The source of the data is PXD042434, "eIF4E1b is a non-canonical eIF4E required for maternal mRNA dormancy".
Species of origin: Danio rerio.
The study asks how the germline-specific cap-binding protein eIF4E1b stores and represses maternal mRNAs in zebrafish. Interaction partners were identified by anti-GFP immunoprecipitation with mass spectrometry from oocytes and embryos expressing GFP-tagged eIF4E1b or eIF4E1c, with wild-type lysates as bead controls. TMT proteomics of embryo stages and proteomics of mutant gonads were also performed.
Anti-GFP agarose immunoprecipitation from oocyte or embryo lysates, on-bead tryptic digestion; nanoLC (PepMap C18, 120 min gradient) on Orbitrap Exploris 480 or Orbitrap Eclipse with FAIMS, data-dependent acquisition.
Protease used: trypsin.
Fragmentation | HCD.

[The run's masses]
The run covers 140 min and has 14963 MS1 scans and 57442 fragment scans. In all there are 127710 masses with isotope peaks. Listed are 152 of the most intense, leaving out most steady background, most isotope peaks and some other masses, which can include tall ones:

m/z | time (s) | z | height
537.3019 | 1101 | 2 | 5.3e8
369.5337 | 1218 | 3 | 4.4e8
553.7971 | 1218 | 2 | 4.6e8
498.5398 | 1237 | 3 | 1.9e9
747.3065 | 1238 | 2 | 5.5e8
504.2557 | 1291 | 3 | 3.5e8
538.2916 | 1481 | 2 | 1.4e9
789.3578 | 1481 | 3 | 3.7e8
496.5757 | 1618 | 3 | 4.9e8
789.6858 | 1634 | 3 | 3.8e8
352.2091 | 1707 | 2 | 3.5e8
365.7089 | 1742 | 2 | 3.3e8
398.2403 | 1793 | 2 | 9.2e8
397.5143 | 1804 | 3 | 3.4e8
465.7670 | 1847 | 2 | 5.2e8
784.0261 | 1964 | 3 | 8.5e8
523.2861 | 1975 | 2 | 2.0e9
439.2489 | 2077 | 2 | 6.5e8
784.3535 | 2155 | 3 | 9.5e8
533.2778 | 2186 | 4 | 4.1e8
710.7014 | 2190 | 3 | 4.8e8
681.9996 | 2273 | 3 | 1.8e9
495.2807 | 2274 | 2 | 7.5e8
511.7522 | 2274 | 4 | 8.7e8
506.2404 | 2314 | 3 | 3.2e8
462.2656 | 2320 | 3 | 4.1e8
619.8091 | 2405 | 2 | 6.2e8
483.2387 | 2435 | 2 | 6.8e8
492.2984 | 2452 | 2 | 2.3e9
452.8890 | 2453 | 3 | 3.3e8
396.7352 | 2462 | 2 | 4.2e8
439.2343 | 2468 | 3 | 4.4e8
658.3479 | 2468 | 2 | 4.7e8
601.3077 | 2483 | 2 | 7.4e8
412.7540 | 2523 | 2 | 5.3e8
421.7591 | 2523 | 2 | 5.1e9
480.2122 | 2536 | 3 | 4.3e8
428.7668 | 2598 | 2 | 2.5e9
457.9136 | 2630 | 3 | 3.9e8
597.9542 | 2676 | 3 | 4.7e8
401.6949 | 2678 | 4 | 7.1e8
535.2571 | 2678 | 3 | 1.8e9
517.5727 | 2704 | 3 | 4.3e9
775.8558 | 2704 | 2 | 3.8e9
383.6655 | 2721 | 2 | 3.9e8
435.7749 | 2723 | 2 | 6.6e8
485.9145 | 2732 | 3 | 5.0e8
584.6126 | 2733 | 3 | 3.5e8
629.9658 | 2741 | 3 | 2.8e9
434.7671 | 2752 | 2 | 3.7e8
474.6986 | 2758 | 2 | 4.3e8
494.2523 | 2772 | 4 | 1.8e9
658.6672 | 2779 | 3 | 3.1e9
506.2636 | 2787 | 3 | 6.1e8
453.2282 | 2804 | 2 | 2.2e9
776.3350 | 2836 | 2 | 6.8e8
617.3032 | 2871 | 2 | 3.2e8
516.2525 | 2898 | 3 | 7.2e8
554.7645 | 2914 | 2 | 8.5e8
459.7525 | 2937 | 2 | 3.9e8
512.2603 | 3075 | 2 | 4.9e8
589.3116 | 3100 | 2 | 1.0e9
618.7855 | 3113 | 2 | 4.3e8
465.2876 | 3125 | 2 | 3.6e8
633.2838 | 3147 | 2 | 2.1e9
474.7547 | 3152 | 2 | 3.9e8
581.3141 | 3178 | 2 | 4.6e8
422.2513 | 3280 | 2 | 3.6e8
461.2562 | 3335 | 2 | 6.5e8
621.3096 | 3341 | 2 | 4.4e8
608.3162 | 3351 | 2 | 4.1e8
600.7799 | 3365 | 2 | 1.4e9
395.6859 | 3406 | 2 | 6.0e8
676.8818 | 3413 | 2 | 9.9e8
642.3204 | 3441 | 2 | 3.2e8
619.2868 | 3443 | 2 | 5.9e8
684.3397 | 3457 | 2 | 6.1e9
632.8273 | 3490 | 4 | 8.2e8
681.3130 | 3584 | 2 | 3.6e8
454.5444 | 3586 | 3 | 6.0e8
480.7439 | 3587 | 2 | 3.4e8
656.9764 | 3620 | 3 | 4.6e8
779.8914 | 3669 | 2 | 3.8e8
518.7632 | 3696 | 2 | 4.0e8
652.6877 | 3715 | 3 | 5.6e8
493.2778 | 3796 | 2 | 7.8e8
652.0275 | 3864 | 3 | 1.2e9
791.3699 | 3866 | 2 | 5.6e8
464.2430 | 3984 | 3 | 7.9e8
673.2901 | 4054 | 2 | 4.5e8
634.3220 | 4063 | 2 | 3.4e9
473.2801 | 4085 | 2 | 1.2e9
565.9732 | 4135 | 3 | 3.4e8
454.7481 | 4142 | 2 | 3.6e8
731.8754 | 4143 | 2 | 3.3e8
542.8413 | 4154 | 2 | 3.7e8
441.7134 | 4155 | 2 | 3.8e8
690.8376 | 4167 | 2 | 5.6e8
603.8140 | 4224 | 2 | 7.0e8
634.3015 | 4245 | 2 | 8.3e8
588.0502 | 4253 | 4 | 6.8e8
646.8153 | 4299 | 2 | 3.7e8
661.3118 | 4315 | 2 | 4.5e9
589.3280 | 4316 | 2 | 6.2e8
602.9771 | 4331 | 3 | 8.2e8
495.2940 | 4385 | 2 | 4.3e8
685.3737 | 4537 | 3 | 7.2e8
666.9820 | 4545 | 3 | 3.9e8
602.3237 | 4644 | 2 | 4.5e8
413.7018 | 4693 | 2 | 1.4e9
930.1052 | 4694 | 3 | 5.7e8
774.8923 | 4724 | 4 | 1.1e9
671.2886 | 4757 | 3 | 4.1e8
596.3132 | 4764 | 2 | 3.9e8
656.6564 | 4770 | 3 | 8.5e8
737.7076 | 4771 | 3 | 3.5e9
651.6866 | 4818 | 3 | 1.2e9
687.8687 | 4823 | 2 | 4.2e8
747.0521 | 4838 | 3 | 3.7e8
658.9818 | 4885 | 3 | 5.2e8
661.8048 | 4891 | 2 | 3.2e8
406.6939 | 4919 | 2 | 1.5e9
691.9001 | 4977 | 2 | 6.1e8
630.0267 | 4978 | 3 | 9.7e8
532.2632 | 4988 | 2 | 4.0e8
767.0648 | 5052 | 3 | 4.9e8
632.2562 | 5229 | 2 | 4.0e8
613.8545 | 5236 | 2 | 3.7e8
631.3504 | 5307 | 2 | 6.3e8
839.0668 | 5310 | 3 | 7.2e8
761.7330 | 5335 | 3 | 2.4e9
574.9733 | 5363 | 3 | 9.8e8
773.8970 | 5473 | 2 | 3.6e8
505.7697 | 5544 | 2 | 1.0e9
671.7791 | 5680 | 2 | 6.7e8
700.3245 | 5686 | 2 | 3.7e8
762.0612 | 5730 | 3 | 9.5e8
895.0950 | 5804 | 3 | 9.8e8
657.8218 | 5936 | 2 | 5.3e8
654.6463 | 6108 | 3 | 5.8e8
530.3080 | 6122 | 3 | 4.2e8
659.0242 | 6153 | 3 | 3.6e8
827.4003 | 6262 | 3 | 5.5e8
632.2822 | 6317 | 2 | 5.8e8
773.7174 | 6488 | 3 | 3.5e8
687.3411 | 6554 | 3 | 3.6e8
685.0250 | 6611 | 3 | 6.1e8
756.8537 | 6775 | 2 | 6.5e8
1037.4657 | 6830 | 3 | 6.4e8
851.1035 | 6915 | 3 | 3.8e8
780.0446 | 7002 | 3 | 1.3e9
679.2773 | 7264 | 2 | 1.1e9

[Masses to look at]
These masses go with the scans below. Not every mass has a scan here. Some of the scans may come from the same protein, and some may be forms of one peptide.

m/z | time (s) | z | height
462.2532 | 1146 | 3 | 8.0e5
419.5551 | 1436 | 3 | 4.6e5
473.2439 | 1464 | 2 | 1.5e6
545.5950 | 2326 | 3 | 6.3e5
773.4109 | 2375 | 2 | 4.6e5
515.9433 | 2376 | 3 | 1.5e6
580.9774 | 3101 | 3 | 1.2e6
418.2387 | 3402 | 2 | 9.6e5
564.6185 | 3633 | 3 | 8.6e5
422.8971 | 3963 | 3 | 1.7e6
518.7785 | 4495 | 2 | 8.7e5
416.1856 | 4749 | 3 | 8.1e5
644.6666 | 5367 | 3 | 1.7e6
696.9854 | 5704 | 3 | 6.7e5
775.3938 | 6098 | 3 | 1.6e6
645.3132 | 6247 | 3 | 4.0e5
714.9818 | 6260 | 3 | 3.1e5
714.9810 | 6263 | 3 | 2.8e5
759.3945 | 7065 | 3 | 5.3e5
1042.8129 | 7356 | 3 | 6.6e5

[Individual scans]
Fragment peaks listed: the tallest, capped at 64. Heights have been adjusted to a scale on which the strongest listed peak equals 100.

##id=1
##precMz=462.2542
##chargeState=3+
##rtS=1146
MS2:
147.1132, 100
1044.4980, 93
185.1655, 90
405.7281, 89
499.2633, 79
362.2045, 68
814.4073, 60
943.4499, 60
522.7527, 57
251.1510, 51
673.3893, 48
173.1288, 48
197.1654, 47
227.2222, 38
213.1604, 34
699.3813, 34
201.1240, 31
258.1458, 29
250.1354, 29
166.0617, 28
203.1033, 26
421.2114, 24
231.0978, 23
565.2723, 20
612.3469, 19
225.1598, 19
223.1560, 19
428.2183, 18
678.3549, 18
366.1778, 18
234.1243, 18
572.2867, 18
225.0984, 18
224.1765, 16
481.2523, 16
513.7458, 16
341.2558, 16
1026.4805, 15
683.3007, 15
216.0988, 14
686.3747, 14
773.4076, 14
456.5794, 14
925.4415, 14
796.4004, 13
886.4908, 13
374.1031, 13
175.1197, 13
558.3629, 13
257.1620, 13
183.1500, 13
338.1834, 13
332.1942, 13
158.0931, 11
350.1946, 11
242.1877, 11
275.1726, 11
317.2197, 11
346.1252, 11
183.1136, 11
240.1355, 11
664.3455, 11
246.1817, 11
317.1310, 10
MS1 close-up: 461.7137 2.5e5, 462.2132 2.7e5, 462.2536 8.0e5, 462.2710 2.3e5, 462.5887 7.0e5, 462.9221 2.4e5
Ranked matches:
1. KLVTEDSLHSQK (99%)
Source protein: mRNA cap guanine-N(7) methyltransferase (rnmt, Q1MTD3)
Peak identities: 147.1132 (y(1)); 173.1288 (internal VT-28); 183.1136 (internal VT-18); 185.1655 (internal LV-28); 201.1240 (internal VT); 203.1033 (internal TE-28); 213.1604 (internal LV); 216.0988 (internal SQ); 224.1765 (b(2)-18); 225.0984 (internal HS); 225.1598 (b(2)-17); 231.0978 (internal TE); 242.1877 (b(2)); 250.1354 (y(4)(2+)); 257.1620 (y(2)-18); 258.1458 (y(2)-17); 275.1726 (y(2)); 338.1834 (internal SLH); 341.2558 (b(3)); 346.1252 (internal TED); 350.1946 (y(6)(2+)); 362.2045 (y(3)); 456.5794 (precursor-17(3+)); 481.2523 (y(4)-18); 499.2633 (y(4)); 513.7458 (y(9)-18(2+)); 522.7527 (y(9)(2+)); 572.2867 (y(10)(2+)); 612.3469 (y(5)); 686.3747 (b(6)); 699.3813 (y(6)); 773.4076 (b(7)); 796.4004 (y(7)-18); 814.4073 (y(7)); 886.4908 (b(8)); 925.4415 (y(8)-18); 943.4499 (y(8)); 1026.4805 (y(9)-18); 1044.4980 (y(9))
Looks chimeric with: LHDIQAVK, 2+, precursor 462.27. Ions: 246.1817 (y(2)); 251.1510 (b(2)); 317.2197 (y(3)); 366.1778 (b(3)); 558.3629 (y(5)); 673.3893 (y(6)); 678.3549 (b(6))

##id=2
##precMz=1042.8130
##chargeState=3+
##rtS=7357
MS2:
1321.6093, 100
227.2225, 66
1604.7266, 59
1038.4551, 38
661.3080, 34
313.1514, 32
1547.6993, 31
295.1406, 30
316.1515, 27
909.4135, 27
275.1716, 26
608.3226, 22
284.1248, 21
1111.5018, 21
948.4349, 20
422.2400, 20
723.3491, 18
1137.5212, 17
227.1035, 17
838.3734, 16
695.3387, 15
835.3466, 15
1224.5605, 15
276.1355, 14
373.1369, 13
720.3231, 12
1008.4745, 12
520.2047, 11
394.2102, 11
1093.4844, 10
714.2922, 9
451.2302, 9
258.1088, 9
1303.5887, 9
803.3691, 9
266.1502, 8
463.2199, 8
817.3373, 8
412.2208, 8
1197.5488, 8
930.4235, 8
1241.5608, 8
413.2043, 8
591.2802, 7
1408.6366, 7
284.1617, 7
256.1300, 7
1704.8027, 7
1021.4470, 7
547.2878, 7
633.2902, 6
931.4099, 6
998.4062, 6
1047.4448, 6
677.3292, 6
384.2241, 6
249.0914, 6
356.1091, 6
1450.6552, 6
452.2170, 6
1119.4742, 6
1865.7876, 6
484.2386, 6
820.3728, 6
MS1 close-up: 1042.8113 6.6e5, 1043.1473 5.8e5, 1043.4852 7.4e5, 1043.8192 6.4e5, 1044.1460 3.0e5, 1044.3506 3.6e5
Ranked matches:
1. SDLFQEDLYPNTVGPEPSVEADDWFAGK (99%)
Source protein: Coronin-1A isoform X1 (coro1a, A0AC58I7P1)
Peak identities: 227.1035 (internal PE); 258.1088 (internal QE); 266.1502 (internal PSV-18); 275.1716 (y(3)); 276.1355 (internal FQ); 284.1248 (internal GPE); 284.1617 (internal PSV); 295.1406 (internal PNT-18); 313.1514 (internal PNT); 316.1515 (b(3)); 373.1369 (internal QED); 412.2208 (internal PNTV); 413.2043 (internal EPSV); 422.2400 (y(4)); 463.2199 (b(4)); 484.2386 (internal PSVEA); 520.2047 (internal FQED); 591.2802 (b(5)); 608.3226 (y(5)); 661.3080 (y(12)(2+)); 720.3231 (b(6)); 723.3491 (y(6)); 817.3373 (b(7)-18); 820.3728 (y(7)-18); 835.3466 (b(7)); 838.3734 (y(7)); 909.4135 (y(8)); 930.4235 (b(8)-18); 931.4099 (b(8)-17); 948.4349 (b(8)); 1008.4745 (y(19)(2+)); 1038.4551 (y(9)); 1093.4844 (b(9)-18); 1111.5018 (b(9)); 1137.5212 (y(10)); 1224.5605 (y(11)); 1303.5887 (y(12)-18); 1321.6093 (y(12)); 1450.6552 (y(13)); 1547.6993 (y(14)); 1604.7266 (y(15))

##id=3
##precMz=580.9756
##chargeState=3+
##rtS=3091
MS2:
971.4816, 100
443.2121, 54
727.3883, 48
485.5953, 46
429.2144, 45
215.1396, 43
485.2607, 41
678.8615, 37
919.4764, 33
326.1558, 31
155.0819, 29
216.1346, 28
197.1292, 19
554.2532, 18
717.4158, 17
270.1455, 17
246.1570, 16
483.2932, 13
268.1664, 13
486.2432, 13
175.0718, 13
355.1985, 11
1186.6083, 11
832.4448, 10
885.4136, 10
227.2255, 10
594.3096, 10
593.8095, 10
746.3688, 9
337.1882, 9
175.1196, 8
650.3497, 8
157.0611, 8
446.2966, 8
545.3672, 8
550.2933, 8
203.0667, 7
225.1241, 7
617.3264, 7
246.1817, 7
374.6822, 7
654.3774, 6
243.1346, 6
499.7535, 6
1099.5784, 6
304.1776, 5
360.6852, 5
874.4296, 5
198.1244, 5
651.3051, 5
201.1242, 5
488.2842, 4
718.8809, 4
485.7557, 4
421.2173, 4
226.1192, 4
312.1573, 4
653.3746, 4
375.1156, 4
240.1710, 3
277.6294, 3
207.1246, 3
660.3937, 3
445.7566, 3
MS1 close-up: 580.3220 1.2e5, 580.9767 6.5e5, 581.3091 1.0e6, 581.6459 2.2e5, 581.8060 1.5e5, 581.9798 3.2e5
Ranked matches:
1. SSLPGISKPQEEIEAR (99%)
Source protein: Supervillin isoform X2 (svilb, A0AC58HWX8)
Peak identities: 157.0611 (b(2)-18); 175.0718 (b(2)); 175.1196 (y(1)); 246.1570 (y(2)); 268.1664 (internal LPG); 270.1455 (b(3)-18); 355.1985 (internal SLPG); 443.2121 (internal EIEA); 483.2932 (internal PGISK); 485.2607 (y(13)(3+)); 485.5953 (y(13)(3+)+i); 486.2432 (y(8)(2+)); 488.2842 (y(4)); 550.2933 (y(9)(2+)); 593.8095 (y(10)(2+)); 594.3096 (y(10)(2+)+i); 617.3264 (y(5)); 650.3497 (y(11)(2+)); 678.8615 (y(12)(2+)); 718.8809 (y(13)-17(2+)); 727.3883 (y(13)(2+)); 746.3688 (y(6)); 874.4296 (y(7)); 971.4816 (y(8)); 1099.5784 (y(9)); 1186.6083 (y(10))

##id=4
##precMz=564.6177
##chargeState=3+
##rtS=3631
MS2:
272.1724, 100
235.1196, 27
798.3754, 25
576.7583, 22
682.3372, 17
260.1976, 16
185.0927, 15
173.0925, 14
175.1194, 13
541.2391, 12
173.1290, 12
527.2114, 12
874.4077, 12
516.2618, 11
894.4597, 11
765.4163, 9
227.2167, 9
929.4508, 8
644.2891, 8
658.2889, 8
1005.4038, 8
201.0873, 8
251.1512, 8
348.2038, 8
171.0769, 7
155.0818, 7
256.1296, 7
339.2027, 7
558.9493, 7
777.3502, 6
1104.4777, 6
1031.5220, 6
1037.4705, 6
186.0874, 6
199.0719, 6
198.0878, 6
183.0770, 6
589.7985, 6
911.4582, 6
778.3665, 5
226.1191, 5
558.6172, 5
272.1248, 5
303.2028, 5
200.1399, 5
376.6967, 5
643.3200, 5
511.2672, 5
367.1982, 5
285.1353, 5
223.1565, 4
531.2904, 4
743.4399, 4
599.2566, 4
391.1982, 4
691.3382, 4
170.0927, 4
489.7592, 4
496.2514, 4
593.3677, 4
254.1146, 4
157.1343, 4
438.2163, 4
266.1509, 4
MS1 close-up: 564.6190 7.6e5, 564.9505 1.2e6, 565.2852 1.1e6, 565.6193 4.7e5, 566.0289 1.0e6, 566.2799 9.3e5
Ranked matches:
1. QSIGQFHEGDAYVLK (99%)
Source protein: Supervillin isoform X2 (svilb, A0AC58HWX8)
Peak identities: 198.0878 (b(2)-18); 199.0719 (b(2)-17); 260.1976 (y(2)); 496.2514 (b(5)-18); 516.2618 (y(9)(2+)); 541.2391 (b(10)-18(2+)); 558.6172 (precursor-18(3+)); 558.9493 (precursor-17(3+)); 576.7583 (b(11)-18(2+)); 589.7985 (y(10)(2+)); 593.3677 (y(5)); 643.3200 (b(6)-18); 658.2889 (b(12)-18(2+)); 682.3372 (y(12)(2+)); 765.4163 (y(7)); 894.4597 (y(8)); 1031.5220 (y(9))

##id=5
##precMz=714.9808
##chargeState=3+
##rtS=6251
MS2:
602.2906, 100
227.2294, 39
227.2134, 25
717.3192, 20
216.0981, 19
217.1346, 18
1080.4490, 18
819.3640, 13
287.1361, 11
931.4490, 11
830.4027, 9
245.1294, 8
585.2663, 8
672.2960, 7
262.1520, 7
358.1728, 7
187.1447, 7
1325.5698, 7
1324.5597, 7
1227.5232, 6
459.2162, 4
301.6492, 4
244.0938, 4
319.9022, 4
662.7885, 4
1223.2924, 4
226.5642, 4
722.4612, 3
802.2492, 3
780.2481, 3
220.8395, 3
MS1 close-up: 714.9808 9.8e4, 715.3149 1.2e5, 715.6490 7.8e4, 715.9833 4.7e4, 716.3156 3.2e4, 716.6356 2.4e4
Ranked matches:
1. SQAAAENFPFC[+45.9877]TIDPNESR (90%)
Source protein: Obg-like ATPase 1 (ola1, Q7ZU42)
Peak identities: 216.0981 (b(2)); 217.1346 (internal FP-28); 244.0938 (internal EN); 245.1294 (internal FP); 262.1520 (y(2)); 287.1361 (b(3)); 301.6492 (y(5)(2+)); 358.1728 (b(4)); 585.2663 (y(5)-17); 602.2906 (y(5)); 662.7885 (y(11)(2+)); 672.2960 (b(7)); 717.3192 (y(6)); 819.3640 (b(8)); 830.4027 (y(7)); 931.4490 (y(8)); 1080.4490 (y(9)); 1227.5232 (y(10)); 1324.5597 (y(11)); 1325.5698 (y(11)+i)

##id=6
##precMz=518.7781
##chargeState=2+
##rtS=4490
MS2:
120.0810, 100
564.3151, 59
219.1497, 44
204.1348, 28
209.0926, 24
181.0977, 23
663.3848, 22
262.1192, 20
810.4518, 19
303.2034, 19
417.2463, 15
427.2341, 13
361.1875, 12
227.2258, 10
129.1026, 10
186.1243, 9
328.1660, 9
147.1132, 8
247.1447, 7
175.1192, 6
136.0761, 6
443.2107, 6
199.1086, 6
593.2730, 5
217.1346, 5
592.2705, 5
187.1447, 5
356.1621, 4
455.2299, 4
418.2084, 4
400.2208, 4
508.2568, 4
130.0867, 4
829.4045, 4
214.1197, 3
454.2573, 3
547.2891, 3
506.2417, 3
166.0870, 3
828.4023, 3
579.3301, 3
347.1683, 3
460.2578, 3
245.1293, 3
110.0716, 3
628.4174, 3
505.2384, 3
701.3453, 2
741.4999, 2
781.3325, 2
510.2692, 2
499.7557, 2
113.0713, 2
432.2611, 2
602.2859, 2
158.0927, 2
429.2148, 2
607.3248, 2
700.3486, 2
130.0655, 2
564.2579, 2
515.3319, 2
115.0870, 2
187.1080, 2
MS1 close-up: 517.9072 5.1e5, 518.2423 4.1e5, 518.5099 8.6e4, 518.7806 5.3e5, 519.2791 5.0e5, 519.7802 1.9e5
Ranked matches:
1. EPFVFNVGK (99%)
Source protein: peptidylprolyl isomerase (fkbp5, A0A8M9QF85)
Peak identities: 120.0810 (immonium F); 129.1026 (y(1)-18); 130.0867 (y(1)-17); 147.1132 (y(1)); 186.1243 (y(2)-18); 187.1080 (y(2)-17); 199.1086 (a(2)); 204.1348 (y(2)); 209.0926 (b(2)-18); 214.1197 (internal NV); 217.1346 (internal PF-28); 219.1497 (internal FV-28); 245.1293 (internal PF); 247.1447 (internal FV); 262.1192 (internal FN); 303.2034 (y(3)); 356.1621 (b(3)-18); 361.1875 (internal VFN); 400.2208 (y(4)-17); 417.2463 (y(4)); 418.2084 (internal FNVG); 454.2573 (y(8)(2+)); 455.2299 (b(4)-18); 460.2578 (internal VFNV); 508.2568 (internal FVFN); 510.2692 (precursor-17(2+)); 547.2891 (y(5)-17); 564.3151 (y(5)); 663.3848 (y(6)); 810.4518 (y(7))

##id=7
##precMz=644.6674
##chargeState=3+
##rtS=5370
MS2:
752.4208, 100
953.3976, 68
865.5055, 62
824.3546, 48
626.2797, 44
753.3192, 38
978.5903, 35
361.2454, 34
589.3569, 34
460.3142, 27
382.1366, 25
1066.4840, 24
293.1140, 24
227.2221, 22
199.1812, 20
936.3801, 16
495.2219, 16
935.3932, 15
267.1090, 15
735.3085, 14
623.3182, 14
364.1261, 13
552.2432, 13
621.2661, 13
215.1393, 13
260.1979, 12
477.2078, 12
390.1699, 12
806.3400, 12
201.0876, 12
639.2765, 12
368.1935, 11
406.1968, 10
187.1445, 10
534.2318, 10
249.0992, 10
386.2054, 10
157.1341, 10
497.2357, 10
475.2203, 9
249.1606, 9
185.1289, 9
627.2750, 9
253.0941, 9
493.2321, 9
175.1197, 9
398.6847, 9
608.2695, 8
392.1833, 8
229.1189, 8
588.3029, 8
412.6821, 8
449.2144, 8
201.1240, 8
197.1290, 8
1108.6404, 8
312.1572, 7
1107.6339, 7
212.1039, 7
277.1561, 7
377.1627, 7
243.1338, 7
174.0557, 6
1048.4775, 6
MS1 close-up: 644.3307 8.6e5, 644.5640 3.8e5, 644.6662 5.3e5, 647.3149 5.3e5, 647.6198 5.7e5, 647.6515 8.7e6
Ranked matches:
1. EHDIGSNAELLYEVTLK at M+1 (99%)
Source protein: peptidylprolyl isomerase (fkbp5, A0A8M9QF85)
Peak identities: 187.1445 (internal TL-28); 197.1290 (internal TL-18); 201.0876 (internal AE); 201.1240 (internal VT); 215.1393 (internal TL); 229.1189 (internal DI); 243.1338 (internal EL); 249.0992 (b(2)-18); 249.1606 (internal LY-28); 253.0941 (internal HD); 260.1979 (y(2)); 267.1090 (b(2)); 277.1561 (internal LY); 293.1140 (internal YE); 361.2454 (y(3)); 364.1261 (b(3)-18); 377.1627 (b(7)(2+)); 382.1366 (b(3)); 392.1833 (internal YEV); 406.1968 (internal LYE); 412.6821 (b(8)(2+)); 460.3142 (y(4)); 477.2078 (b(9)(2+)); 493.2321 (internal YEVT); 495.2219 (b(4)); 534.2318 (b(5)-18); 552.2432 (b(5)); 589.3569 (y(5)); 621.2661 (b(6)-18); 639.2765 (b(6)); 735.3085 (b(7)-18); 752.4208 (y(6)); 753.3192 (b(7)); 806.3400 (b(8)-18); 824.3546 (b(8)); 865.5055 (y(7)); 935.3932 (b(9)-18); 936.3801 (b(9)-17); 953.3976 (b(9)); 978.5903 (y(8)); 1048.4775 (b(10)-18); 1066.4840 (b(10)); 1107.6339 (y(9)); 1108.6404 (y(9)+i)

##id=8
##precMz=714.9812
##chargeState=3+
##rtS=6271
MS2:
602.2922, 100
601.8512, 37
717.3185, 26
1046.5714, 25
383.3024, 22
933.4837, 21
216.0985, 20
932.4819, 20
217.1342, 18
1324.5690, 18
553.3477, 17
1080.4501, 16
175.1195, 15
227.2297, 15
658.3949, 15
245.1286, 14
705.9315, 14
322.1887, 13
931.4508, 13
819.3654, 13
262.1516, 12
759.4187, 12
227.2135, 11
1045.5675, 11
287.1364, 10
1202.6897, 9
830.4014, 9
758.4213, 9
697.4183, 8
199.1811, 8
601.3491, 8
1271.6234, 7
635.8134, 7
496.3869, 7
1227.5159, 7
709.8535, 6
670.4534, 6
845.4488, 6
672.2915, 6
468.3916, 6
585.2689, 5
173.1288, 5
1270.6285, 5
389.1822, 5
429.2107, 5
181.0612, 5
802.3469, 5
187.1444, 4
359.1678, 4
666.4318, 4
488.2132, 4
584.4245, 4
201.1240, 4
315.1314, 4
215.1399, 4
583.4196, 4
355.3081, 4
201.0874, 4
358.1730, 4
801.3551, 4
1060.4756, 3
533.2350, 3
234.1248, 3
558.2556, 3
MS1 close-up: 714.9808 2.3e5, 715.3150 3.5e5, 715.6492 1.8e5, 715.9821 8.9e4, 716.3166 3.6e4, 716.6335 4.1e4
Same precursor as scan 5 and at about the same time. Shared peaks include scan 5's y(2), y(5), y(6), y(7), y(8), y(9), y(10) and y(11).
Ranked matches:
1. SQAAAENFPFC[+45.9877]TIDPNESR (90%)
Source protein: Obg-like ATPase 1 (ola1, Q7ZU42)
Peak identities: 175.1195 (y(1)); 187.1444 (internal TI-28); 201.0874 (internal AE); 215.1399 (internal TI); 216.0985 (b(2)); 245.1286 (y(2)-17); 262.1516 (y(2)); 287.1364 (b(3)); 315.1314 (internal AEN); 358.1730 (b(4)); 429.2107 (b(5)); 488.2132 (y(4)-17); 558.2556 (b(6)); 585.2689 (y(5)-17); 602.2922 (y(5)); 672.2915 (b(7)); 717.3185 (y(6)); 801.3551 (b(8)-18); 802.3469 (b(8)-17); 819.3654 (b(8)); 830.4014 (y(7)); 931.4508 (y(8)); 1080.4501 (y(9)); 1227.5159 (y(10)); 1324.5690 (y(11))

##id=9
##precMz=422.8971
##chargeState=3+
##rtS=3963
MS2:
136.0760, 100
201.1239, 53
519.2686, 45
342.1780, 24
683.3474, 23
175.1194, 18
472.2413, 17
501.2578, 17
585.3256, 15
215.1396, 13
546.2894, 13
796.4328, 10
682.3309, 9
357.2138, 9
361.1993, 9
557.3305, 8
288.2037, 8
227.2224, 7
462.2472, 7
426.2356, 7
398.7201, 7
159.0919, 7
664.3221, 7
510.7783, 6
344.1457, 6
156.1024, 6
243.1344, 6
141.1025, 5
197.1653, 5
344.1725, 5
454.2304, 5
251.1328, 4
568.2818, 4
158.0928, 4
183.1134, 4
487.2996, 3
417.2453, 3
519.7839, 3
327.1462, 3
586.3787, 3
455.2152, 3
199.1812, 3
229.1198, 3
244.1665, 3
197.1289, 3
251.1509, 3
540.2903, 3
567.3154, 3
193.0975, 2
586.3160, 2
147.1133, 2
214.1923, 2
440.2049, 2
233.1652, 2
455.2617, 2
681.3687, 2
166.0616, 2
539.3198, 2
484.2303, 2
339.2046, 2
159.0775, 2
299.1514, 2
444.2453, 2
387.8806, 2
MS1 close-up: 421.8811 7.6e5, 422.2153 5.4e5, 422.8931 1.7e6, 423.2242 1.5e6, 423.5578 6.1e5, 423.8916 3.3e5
Ranked matches:
1. DIEIIHEELR (99%)
Source protein: Obg-like ATPase 1 (ola1, Q7ZU42)
Peak identities: 158.0928 (y(1)-17); 175.1194 (y(1)); 201.1239 (a(2)); 229.1198 (b(2)); 288.2037 (y(2)); 342.1780 (y(5)(2+)); 361.1993 (b(6)(2+)); 398.7201 (y(6)(2+)); 417.2453 (y(3)); 455.2617 (y(7)(2+)); 510.7783 (y(8)-18(2+)); 519.7839 (y(8)(2+)); 546.2894 (y(4)); 567.3154 (y(9)-18(2+)); 683.3474 (y(5)); 796.4328 (y(6))
Looks chimeric with: KLDDLYGTWR, 3+, precursor 422.89. Ions: 357.2138 (b(3)); 462.2472 (y(3)); 472.2413 (b(4)); 519.2686 (y(4)); 585.3256 (b(5)); 682.3309 (y(5))

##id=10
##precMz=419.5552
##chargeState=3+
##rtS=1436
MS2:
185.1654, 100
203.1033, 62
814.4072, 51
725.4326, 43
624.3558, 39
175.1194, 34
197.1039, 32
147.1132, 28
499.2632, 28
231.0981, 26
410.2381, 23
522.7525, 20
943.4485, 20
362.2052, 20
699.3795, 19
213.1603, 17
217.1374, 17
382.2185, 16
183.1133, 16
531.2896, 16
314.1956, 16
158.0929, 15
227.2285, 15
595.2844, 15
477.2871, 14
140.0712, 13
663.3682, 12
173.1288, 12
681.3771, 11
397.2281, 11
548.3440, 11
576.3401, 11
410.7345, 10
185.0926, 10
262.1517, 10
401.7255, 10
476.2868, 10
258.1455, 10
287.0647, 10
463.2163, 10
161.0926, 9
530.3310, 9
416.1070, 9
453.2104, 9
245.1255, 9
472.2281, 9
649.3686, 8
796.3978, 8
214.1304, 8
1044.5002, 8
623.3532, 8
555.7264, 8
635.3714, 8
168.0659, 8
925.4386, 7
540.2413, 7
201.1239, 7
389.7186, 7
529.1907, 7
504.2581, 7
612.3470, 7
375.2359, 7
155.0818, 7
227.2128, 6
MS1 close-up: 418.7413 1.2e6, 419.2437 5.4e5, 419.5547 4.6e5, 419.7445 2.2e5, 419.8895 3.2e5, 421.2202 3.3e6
Compared with scan 1, this peptide measures about 128.10 Da lighter. The peaks in common include that scan's y(3), y(4), y(5), y(6), y(7), y(8), y(9) and y(9)(2+). Moved by the same mass: that scan's b(3) to 213.1603 (b(2) here).
Ranked matches:
1. LVTEDSLHSQK (99%)
Source protein: mRNA cap guanine-N(7) methyltransferase (rnmt, Q1MTD3)
Peak identities: 147.1132 (y(1)); 185.1654 (a(2)); 213.1603 (b(2)); 258.1455 (y(2)-17); 362.2052 (y(3)); 453.2104 (internal DSLH); 472.2281 (y(8)(2+)); 499.2632 (y(4)); 522.7525 (y(9)(2+)); 612.3470 (y(5)); 699.3795 (y(6)); 796.3978 (y(7)-18); 814.4072 (y(7)); 925.4386 (y(8)-18); 943.4485 (y(8)); 1044.5002 (y(9))

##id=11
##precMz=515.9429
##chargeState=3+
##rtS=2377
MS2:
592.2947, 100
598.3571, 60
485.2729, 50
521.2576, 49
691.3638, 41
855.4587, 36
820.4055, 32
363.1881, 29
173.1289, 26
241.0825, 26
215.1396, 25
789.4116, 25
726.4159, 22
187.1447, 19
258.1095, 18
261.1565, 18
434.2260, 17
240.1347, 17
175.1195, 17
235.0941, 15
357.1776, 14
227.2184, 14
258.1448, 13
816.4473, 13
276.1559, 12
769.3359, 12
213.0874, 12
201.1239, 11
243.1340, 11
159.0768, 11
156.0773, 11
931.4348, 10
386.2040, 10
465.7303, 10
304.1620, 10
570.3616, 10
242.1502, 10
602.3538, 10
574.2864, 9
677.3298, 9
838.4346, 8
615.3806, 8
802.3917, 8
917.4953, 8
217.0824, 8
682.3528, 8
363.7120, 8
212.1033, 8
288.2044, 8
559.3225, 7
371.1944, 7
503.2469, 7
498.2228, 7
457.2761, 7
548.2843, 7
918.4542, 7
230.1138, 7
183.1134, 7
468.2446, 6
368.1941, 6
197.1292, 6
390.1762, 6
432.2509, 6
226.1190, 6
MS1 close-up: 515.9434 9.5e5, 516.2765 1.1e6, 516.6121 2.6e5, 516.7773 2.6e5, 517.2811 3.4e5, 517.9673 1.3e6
Ranked matches:
1. KQEVIQEVASASEK (99%)
Source protein: Supervillin isoform X2 (svilb, A0AC58HWX8)
Peak identities: 159.0768 (internal AS); 212.1033 (internal ASA-18); 217.0824 (internal SE); 230.1138 (internal ASA); 240.1347 (b(2)-17); 242.1502 (internal IQ); 258.1095 (internal QE); 258.1448 (y(2)-18); 276.1559 (y(2)); 357.1776 (internal QEV); 363.1881 (y(3)); 363.7120 (b(6)(2+)); 368.1941 (b(3)-18); 371.1944 (internal IQE); 386.2040 (b(3)); 434.2260 (y(4)); 457.2761 (a(4)); 465.7303 (y(9)-18(2+)); 468.2446 (b(4)-17); 485.2729 (b(4)); 503.2469 (y(5)-18); 521.2576 (y(5)); 548.2843 (b(10)-17(2+)); 570.3616 (a(5)); 574.2864 (y(6)-18); 592.2947 (y(6)); 598.3571 (b(5)); 691.3638 (y(7)); 726.4159 (b(6)); 802.3917 (y(8)-18); 820.4055 (y(8)); 838.4346 (b(7)-17); 855.4587 (b(7)); 931.4348 (y(9)-17)

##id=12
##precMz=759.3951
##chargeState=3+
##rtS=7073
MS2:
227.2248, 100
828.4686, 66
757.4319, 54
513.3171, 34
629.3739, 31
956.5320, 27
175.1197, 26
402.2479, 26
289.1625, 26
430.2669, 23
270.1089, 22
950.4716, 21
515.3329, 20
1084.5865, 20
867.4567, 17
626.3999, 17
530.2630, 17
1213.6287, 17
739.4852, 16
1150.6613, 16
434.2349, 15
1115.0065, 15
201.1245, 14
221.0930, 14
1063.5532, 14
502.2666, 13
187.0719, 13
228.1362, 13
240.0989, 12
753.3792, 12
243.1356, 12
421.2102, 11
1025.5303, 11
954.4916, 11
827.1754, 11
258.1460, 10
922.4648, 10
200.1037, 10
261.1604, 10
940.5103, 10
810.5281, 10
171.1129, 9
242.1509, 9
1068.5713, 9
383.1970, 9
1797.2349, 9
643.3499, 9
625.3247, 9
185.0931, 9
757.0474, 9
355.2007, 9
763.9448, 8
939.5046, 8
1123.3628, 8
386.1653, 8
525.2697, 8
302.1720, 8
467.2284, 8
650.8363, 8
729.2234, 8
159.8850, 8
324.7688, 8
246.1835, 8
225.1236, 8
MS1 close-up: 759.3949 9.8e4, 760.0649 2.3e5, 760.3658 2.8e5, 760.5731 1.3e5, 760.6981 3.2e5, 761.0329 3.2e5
Ranked matches:
1. YGISPGDLFIEQQAQNILNR (99%)
Source protein: Supervillin isoform X2 (svilb, A0AC58HWX8)
Peak identities: 175.1197 (y(1)); 221.0930 (b(2)); 258.1460 (internal GIS); 270.1089 (internal PGD); 289.1625 (y(2)); 355.2007 (internal GISP); 383.1970 (internal PGDL); 386.1653 (internal EQQ); 402.2479 (y(3)); 421.2102 (b(4)); 515.3329 (y(4)); 530.2630 (internal PGDLF); 629.3739 (y(5)); 643.3499 (internal PGDLFI); 757.4319 (y(6)); 828.4686 (y(7)); 922.4648 (a(9)); 939.5046 (y(8)-17); 940.5103 (y(8)-17+i); 950.4716 (b(9)); 956.5320 (y(8)); 1063.5532 (b(10)); 1084.5865 (y(9)); 1213.6287 (y(10))
Looks chimeric with: QLESALEEIDPENALLPAGLR, 3+, precursor 760.07. Ions: 242.1509 (b(2)); 513.3171 (y(5)); 626.3999 (y(6)); 739.4852 (y(7)); 810.5281 (y(8)); 1150.6613 (y(11))

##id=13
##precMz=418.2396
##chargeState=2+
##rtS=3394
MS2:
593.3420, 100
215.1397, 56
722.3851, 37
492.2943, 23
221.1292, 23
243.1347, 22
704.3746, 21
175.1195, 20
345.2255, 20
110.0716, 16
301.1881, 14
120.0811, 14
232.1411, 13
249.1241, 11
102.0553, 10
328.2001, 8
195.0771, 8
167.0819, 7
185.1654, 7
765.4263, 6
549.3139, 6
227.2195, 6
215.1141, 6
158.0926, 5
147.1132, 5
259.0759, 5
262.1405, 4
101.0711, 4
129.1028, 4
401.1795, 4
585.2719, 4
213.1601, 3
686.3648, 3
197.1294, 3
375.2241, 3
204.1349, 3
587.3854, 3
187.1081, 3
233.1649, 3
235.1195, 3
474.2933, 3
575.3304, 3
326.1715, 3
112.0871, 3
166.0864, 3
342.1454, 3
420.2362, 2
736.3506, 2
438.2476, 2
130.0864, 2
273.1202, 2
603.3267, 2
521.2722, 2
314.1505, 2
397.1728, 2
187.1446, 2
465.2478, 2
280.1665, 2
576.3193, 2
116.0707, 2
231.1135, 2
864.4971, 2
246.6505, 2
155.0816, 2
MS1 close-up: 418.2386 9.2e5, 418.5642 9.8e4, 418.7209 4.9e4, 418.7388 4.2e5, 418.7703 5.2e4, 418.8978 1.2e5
Ranked matches:
1. LETFLGR (98%)
Source protein: Supervillin isoform X2 (svilb, A0AC58HWX8)
Peak identities: 102.0553 (immonium E); 112.0871 (immonium R-17); 120.0811 (immonium F); 158.0926 (y(1)-17); 175.1195 (y(1)); 215.1141 (y(2)-17); 215.1397 (a(2)); 221.1292 (internal TF-28); 231.1135 (internal TF-18); 232.1411 (y(2)); 243.1347 (b(2)); 246.6505 (y(4)(2+)); 249.1241 (internal TF); 326.1715 (b(3)-18); 328.2001 (y(3)-17); 345.2255 (y(3)); 492.2943 (y(4)); 575.3304 (y(5)-18); 576.3193 (y(5)-17); 593.3420 (y(5)); 704.3746 (y(6)-18); 722.3851 (y(6))

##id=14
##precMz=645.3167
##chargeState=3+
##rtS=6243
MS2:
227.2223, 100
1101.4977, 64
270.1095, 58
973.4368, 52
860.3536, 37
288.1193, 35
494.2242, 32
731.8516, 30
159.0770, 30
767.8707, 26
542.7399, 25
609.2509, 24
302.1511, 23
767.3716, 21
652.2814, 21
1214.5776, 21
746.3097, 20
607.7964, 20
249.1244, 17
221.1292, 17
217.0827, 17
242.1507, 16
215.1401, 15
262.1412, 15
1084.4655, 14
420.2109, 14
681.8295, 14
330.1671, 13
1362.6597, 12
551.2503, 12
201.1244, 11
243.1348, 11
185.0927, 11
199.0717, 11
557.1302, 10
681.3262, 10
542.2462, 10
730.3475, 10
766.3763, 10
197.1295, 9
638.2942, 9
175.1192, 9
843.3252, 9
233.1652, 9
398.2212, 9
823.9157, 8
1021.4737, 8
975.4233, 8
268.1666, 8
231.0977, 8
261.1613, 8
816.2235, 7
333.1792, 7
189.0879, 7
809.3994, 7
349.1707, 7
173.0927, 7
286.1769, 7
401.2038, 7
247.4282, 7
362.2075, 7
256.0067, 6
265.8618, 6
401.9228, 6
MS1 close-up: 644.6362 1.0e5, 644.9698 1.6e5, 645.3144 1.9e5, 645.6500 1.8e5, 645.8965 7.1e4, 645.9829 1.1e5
Ranked matches:
1. ASELATFIQLNHDLGC[+45.9877]R (90%)
Source protein: Supervillin isoform X2 (svilb, A0AC58HWX8)
Peak identities: 159.0770 (b(2)); 173.0927 (internal AT); 175.1192 (y(1)); 189.0879 (internal SE-28); 199.0717 (internal SE-18); 215.1401 (internal EL-28); 217.0827 (internal SE); 221.1292 (internal TF-28); 233.1652 (internal FI-28); 242.1507 (internal IQ); 243.1348 (internal EL); 249.1244 (internal TF); 261.1613 (internal FI); 268.1666 (internal LAT-18); 270.1095 (b(3)-18); 286.1769 (internal LAT); 288.1193 (b(3)); 330.1671 (internal SEL); 362.2075 (internal TFI); 401.2038 (b(4)); 494.2242 (y(4)); 542.2462 (y(9)-18(2+)); 542.7399 (y(9)-17(2+)); 551.2503 (y(9)(2+)); 607.7964 (y(10)(2+)); 609.2509 (y(5)); 681.3262 (y(11)(2+)); 681.8295 (y(11)(2+)+i); 731.8516 (y(12)(2+)); 746.3097 (y(6)); 767.3716 (y(13)(2+)); 767.8707 (y(13)(2+)+i); 823.9157 (y(14)(2+)); 843.3252 (y(7)-17); 860.3536 (y(7)); 973.4368 (y(8)); 1084.4655 (y(9)-17); 1101.4977 (y(9)); 1214.5776 (y(10))

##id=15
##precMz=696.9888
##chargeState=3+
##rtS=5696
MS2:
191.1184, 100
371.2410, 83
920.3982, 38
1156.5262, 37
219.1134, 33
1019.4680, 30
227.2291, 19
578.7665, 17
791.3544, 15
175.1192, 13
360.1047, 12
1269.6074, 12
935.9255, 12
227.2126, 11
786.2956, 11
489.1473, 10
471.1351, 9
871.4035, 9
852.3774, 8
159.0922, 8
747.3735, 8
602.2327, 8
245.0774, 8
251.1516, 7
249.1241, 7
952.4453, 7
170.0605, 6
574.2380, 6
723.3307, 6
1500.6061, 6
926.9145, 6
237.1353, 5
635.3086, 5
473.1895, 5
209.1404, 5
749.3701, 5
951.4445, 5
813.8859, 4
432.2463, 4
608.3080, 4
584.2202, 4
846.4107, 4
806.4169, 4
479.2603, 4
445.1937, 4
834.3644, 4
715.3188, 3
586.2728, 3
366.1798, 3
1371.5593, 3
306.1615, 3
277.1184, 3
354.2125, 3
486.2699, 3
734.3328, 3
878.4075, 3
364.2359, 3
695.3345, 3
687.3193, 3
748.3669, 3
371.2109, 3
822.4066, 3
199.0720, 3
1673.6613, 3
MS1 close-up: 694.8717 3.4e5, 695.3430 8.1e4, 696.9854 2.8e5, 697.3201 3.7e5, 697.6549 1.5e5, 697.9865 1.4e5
Ranked matches:
1. AFEDEDIIHVEGC[+45.9877]VDPVR (90%)
Source protein: Obg-like ATPase 1 (ola1, Q7ZU42)
Peak identities: 175.1192 (y(1)); 191.1184 (a(2)); 209.1404 (internal HV-28); 219.1134 (b(2)); 237.1353 (internal HV); 245.0774 (internal ED); 249.1241 (internal FE-28); 251.1516 (internal IH); 277.1184 (internal FE); 354.2125 (y(3)-17); 360.1047 (internal DED); 364.2359 (internal IIH); 366.1798 (internal HVE); 371.2410 (y(3)); 473.1895 (internal DEDI); 479.2603 (internal DIIH); 486.2699 (y(4)); 489.1473 (internal EDED); 578.7665 (y(10)(2+)); 635.3086 (y(11)(2+)); 734.3328 (y(6)); 749.3701 (y(13)(2+)); 791.3544 (y(7)); 813.8859 (y(14)(2+)); 871.4035 (y(15)(2+)); 920.3982 (y(8)); 926.9145 (y(16)-18(2+)); 935.9255 (y(16)(2+)); 1019.4680 (y(9)); 1156.5262 (y(10)); 1269.6074 (y(11))

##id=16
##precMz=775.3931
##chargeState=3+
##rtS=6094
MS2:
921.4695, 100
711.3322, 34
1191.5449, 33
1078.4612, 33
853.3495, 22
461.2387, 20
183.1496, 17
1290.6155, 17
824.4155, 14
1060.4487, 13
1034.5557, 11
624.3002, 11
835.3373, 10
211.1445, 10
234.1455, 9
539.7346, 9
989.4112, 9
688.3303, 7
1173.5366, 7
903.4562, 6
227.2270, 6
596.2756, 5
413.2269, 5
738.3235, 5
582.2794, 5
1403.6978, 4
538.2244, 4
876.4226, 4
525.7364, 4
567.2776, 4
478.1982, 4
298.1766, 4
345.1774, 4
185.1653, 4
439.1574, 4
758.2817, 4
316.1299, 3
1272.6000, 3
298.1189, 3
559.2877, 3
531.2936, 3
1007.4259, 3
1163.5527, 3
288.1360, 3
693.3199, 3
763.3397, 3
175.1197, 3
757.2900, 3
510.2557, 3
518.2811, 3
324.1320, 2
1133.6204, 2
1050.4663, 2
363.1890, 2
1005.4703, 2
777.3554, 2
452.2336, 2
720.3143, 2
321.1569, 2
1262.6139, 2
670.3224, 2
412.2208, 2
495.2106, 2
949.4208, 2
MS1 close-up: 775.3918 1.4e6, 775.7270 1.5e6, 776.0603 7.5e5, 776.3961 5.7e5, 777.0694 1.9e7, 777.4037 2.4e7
Ranked matches:
1. EWVDAHDPGALVIPLSGGFESK (99%)
Source protein: Obg-like ATPase 1 (ola1, Q7ZU42)
Peak identities: 183.1496 (internal IP-28); 211.1445 (internal IP); 234.1455 (y(2)); 288.1360 (a(2)); 298.1189 (b(2)-18); 298.1766 (internal PLS); 316.1299 (b(2)); 324.1320 (internal DAH); 345.1774 (y(3)-18); 363.1890 (y(3)); 412.2208 (internal PLSGG); 439.1574 (internal DAHD); 452.2336 (y(9)-18(2+)); 461.2387 (y(9)(2+)); 495.2106 (b(9)-18(2+)); 510.2557 (y(4)); 539.7346 (b(10)(2+)); 559.2877 (internal PLSGGF); 567.2776 (y(5)); 596.2756 (b(11)(2+)); 624.3002 (y(6)); 693.3199 (y(7)-18); 711.3322 (y(7)); 720.3143 (b(6)-18); 738.3235 (b(6)); 824.4155 (y(8)); 835.3373 (b(7)-18); 853.3495 (b(7)); 903.4562 (y(9)-18); 921.4695 (y(9)); 989.4112 (b(9)-18); 1007.4259 (b(9)); 1034.5557 (y(10)); 1050.4663 (a(10)); 1060.4487 (b(10)-18); 1078.4612 (b(10)); 1133.6204 (y(11)); 1163.5527 (a(11)); 1173.5366 (b(11)-18); 1191.5449 (b(11)); 1262.6139 (a(12)); 1272.6000 (b(12)-18); 1290.6155 (b(12)); 1403.6978 (b(13))

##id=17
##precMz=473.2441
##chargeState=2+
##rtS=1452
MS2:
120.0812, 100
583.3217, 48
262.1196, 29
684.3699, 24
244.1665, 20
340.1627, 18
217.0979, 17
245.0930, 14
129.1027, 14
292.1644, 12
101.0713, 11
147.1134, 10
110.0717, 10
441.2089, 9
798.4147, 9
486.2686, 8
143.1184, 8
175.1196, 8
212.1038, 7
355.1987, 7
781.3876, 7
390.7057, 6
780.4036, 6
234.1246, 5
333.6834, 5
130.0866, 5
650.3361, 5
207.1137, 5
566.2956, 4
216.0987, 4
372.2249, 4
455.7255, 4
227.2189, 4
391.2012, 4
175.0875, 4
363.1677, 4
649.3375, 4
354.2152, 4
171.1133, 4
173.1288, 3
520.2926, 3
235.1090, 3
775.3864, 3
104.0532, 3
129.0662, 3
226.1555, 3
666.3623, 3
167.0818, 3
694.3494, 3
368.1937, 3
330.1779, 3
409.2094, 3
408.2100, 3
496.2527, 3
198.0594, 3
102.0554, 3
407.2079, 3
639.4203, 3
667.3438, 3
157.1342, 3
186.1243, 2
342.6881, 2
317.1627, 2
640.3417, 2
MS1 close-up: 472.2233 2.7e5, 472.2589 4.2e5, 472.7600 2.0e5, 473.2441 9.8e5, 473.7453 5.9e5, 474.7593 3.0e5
Ranked matches:
1. FNTPNQPK (99%)
Source protein: Obg-like ATPase 1 (ola1, Q7ZU42)
Peak identities: 101.0713 (immonium Q); 120.0812 (immonium F); 129.1027 (y(1)-18); 130.0866 (y(1)-17); 147.1134 (y(1)); 212.1038 (internal PN); 216.0987 (internal NT); 226.1555 (y(2)-18); 234.1246 (a(2)); 244.1665 (y(2)); 245.0930 (b(2)-17); 262.1196 (b(2)); 292.1644 (y(5)(2+)); 333.6834 (y(6)-18(2+)); 340.1627 (internal PNQ); 342.6881 (y(6)(2+)); 354.2152 (y(3)-18); 355.1987 (y(3)-17); 363.1677 (b(3)); 372.2249 (y(3)); 390.7057 (y(7)-18(2+)); 391.2012 (y(7)-17(2+)); 441.2089 (internal TPNQ); 486.2686 (y(4)); 566.2956 (y(5)-17); 583.3217 (y(5)); 666.3623 (y(6)-18); 667.3438 (y(6)-17); 684.3699 (y(6)); 780.4036 (y(7)-18); 781.3876 (y(7)-17); 798.4147 (y(7))

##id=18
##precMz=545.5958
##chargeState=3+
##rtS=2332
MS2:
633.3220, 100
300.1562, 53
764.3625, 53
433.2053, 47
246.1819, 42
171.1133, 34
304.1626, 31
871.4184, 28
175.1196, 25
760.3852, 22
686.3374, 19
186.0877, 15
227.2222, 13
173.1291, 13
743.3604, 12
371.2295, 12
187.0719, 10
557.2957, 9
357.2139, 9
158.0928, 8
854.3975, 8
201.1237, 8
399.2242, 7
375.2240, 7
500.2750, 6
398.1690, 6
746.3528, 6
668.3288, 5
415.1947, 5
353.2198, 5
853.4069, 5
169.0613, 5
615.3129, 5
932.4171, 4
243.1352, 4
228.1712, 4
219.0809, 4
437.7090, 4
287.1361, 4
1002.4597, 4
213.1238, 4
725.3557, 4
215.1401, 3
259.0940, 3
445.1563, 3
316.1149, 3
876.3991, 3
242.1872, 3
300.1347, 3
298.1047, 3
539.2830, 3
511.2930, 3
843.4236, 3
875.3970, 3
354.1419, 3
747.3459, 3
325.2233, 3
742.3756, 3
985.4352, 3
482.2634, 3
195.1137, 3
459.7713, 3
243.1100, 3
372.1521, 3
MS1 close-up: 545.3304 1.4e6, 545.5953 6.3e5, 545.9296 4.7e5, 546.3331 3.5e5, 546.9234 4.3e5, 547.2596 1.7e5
Ranked matches:
1. KLEEGEGQMSIEER (99%)
Source protein: Supervillin isoform X2 (svilb, A0AC58HWX8)
Peak identities: 158.0928 (y(1)-17); 169.0613 (internal EG-18); 173.1291 (internal SI-28); 175.1196 (y(1)); 186.0877 (internal GQ); 187.0719 (internal EG); 201.1237 (internal SI); 215.1401 (internal LE-28); 219.0809 (internal MS); 242.1872 (b(2)); 243.1352 (internal LE); 259.0940 (internal EE); 287.1361 (y(2)-17); 298.1047 (internal EEG-18); 304.1626 (y(2)); 316.1149 (internal EEG); 353.2198 (b(3)-18); 371.2295 (b(3)); 372.1521 (internal GEGQ); 415.1947 (y(3)-18); 433.2053 (y(3)); 437.7090 (y(7)-18(2+)); 445.1563 (internal EEGE); 482.2634 (b(4)-18); 500.2750 (b(4)); 539.2830 (b(5)-18); 557.2957 (b(5)); 615.3129 (y(5)-18); 633.3220 (y(5)); 668.3288 (b(6)-18); 686.3374 (b(6)); 725.3557 (b(7)-18); 743.3604 (b(7)); 746.3528 (y(6)-18); 764.3625 (y(6)); 843.4236 (a(8)); 853.4069 (b(8)-18); 854.3975 (b(8)-17); 871.4184 (b(8)); 875.3970 (y(7)-17); 876.3991 (y(7)-17+i); 932.4171 (y(8)-17); 985.4352 (b(9)-17); 1002.4597 (b(9))

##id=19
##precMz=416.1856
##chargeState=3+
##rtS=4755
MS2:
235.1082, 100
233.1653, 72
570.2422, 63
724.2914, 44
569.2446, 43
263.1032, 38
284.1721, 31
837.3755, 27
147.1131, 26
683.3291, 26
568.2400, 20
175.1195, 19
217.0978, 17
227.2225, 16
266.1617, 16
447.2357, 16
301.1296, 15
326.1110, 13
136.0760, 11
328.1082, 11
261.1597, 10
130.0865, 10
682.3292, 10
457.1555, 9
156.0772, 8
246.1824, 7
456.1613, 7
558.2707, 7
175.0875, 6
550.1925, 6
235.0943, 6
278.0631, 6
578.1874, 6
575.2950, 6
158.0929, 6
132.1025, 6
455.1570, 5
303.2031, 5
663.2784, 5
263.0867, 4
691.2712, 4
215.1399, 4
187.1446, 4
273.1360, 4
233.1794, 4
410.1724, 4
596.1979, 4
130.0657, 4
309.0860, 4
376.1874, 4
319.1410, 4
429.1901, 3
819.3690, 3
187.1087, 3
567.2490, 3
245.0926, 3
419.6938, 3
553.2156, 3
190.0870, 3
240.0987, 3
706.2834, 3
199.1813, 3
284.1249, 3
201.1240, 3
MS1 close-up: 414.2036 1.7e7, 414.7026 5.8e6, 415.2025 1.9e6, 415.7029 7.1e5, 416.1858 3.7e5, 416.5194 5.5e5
Ranked matches:
1. FDFLC[+45.9877]QYHK (90%)
Source protein: Obg-like ATPase 1 (ola1, Q7ZU42)
Peak identities: 130.0865 (y(1)-17); 136.0760 (immonium Y); 147.1131 (y(1)); 235.1082 (a(2)); 245.0926 (b(2)-18); 263.1032 (b(2)); 266.1617 (y(2)-18); 284.1721 (y(2)); 376.1874 (internal DFL); 410.1724 (b(3)); 429.1901 (internal QYH); 447.2357 (y(3)); 558.2707 (y(4)-17); 575.2950 (y(4)); 578.1874 (internal C[+45.9877]QYH); 724.2914 (y(5)); 837.3755 (y(6))

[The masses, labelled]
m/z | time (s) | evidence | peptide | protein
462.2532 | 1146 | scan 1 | KLVTEDSLHSQK | rnmt
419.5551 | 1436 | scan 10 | LVTEDSLHSQK | rnmt
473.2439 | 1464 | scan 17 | FNTPNQPK | ola1
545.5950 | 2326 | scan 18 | KLEEGEGQMSIEER | svilb
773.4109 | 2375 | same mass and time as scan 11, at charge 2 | KQEVIQEVASASEK | svilb
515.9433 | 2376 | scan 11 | KQEVIQEVASASEK | svilb
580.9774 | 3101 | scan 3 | SSLPGISKPQEEIEAR | svilb
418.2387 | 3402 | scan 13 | LETFLGR | svilb
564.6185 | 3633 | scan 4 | QSIGQFHEGDAYVLK | svilb
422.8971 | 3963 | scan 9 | DIEIIHEELR | ola1
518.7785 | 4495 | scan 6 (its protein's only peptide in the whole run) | EPFVFNVGK | fkbp5 (rests on one peptide)
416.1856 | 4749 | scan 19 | FDFLC[+45.9877]QYHK | ola1
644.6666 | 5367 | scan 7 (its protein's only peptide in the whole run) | EHDIGSNAELLYEVTLK at M+1 | fkbp5 (rests on one peptide)
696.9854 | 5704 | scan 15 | AFEDEDIIHVEGC[+45.9877]VDPVR | ola1
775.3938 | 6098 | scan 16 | EWVDAHDPGALVIPLSGGFESK | ola1
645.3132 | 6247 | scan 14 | ASELATFIQLNHDLGC[+45.9877]R | svilb
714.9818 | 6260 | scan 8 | SQAAAENFPFC[+45.9877]TIDPNESR | ola1
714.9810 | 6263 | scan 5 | SQAAAENFPFC[+45.9877]TIDPNESR | ola1
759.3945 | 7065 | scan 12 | YGISPGDLFIEQQAQNILNR | svilb
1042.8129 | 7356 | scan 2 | SDLFQEDLYPNTVGPEPSVEADDWFAGK | coro1a

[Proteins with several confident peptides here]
- Scans 1 and 10: 2 peptides of mRNA cap guanine-N(7) methyltransferase (rnmt, Q1MTD3). These scans cover residues 61-72 of its 400 residues.
- Scans 3, 4, 11, 12, 13, 14 and 18: 7 peptides of Supervillin isoform X2 (svilb, A0AC58HWX8). These scans cover residues 358-377, 1790-1803, 1856-1869, 1925-1940, 1952-1958, 2179-2195 and 2462-2476 of its 2905 residues.
- Scans 5, 8, 9, 15, 16, 17 and 19: 6 peptides of Obg-like ATPase 1 (ola1, Q7ZU42). These scans cover residues 45-63, 71-79, 126-153, 249-270 and 387-394 of its 396 residues.
- Scans 6 and 7: 2 peptides of peptidylprolyl isomerase (fkbp5, A0A8M9QF85). These scans cover residues 79-87 and 236-252 of its 457 residues.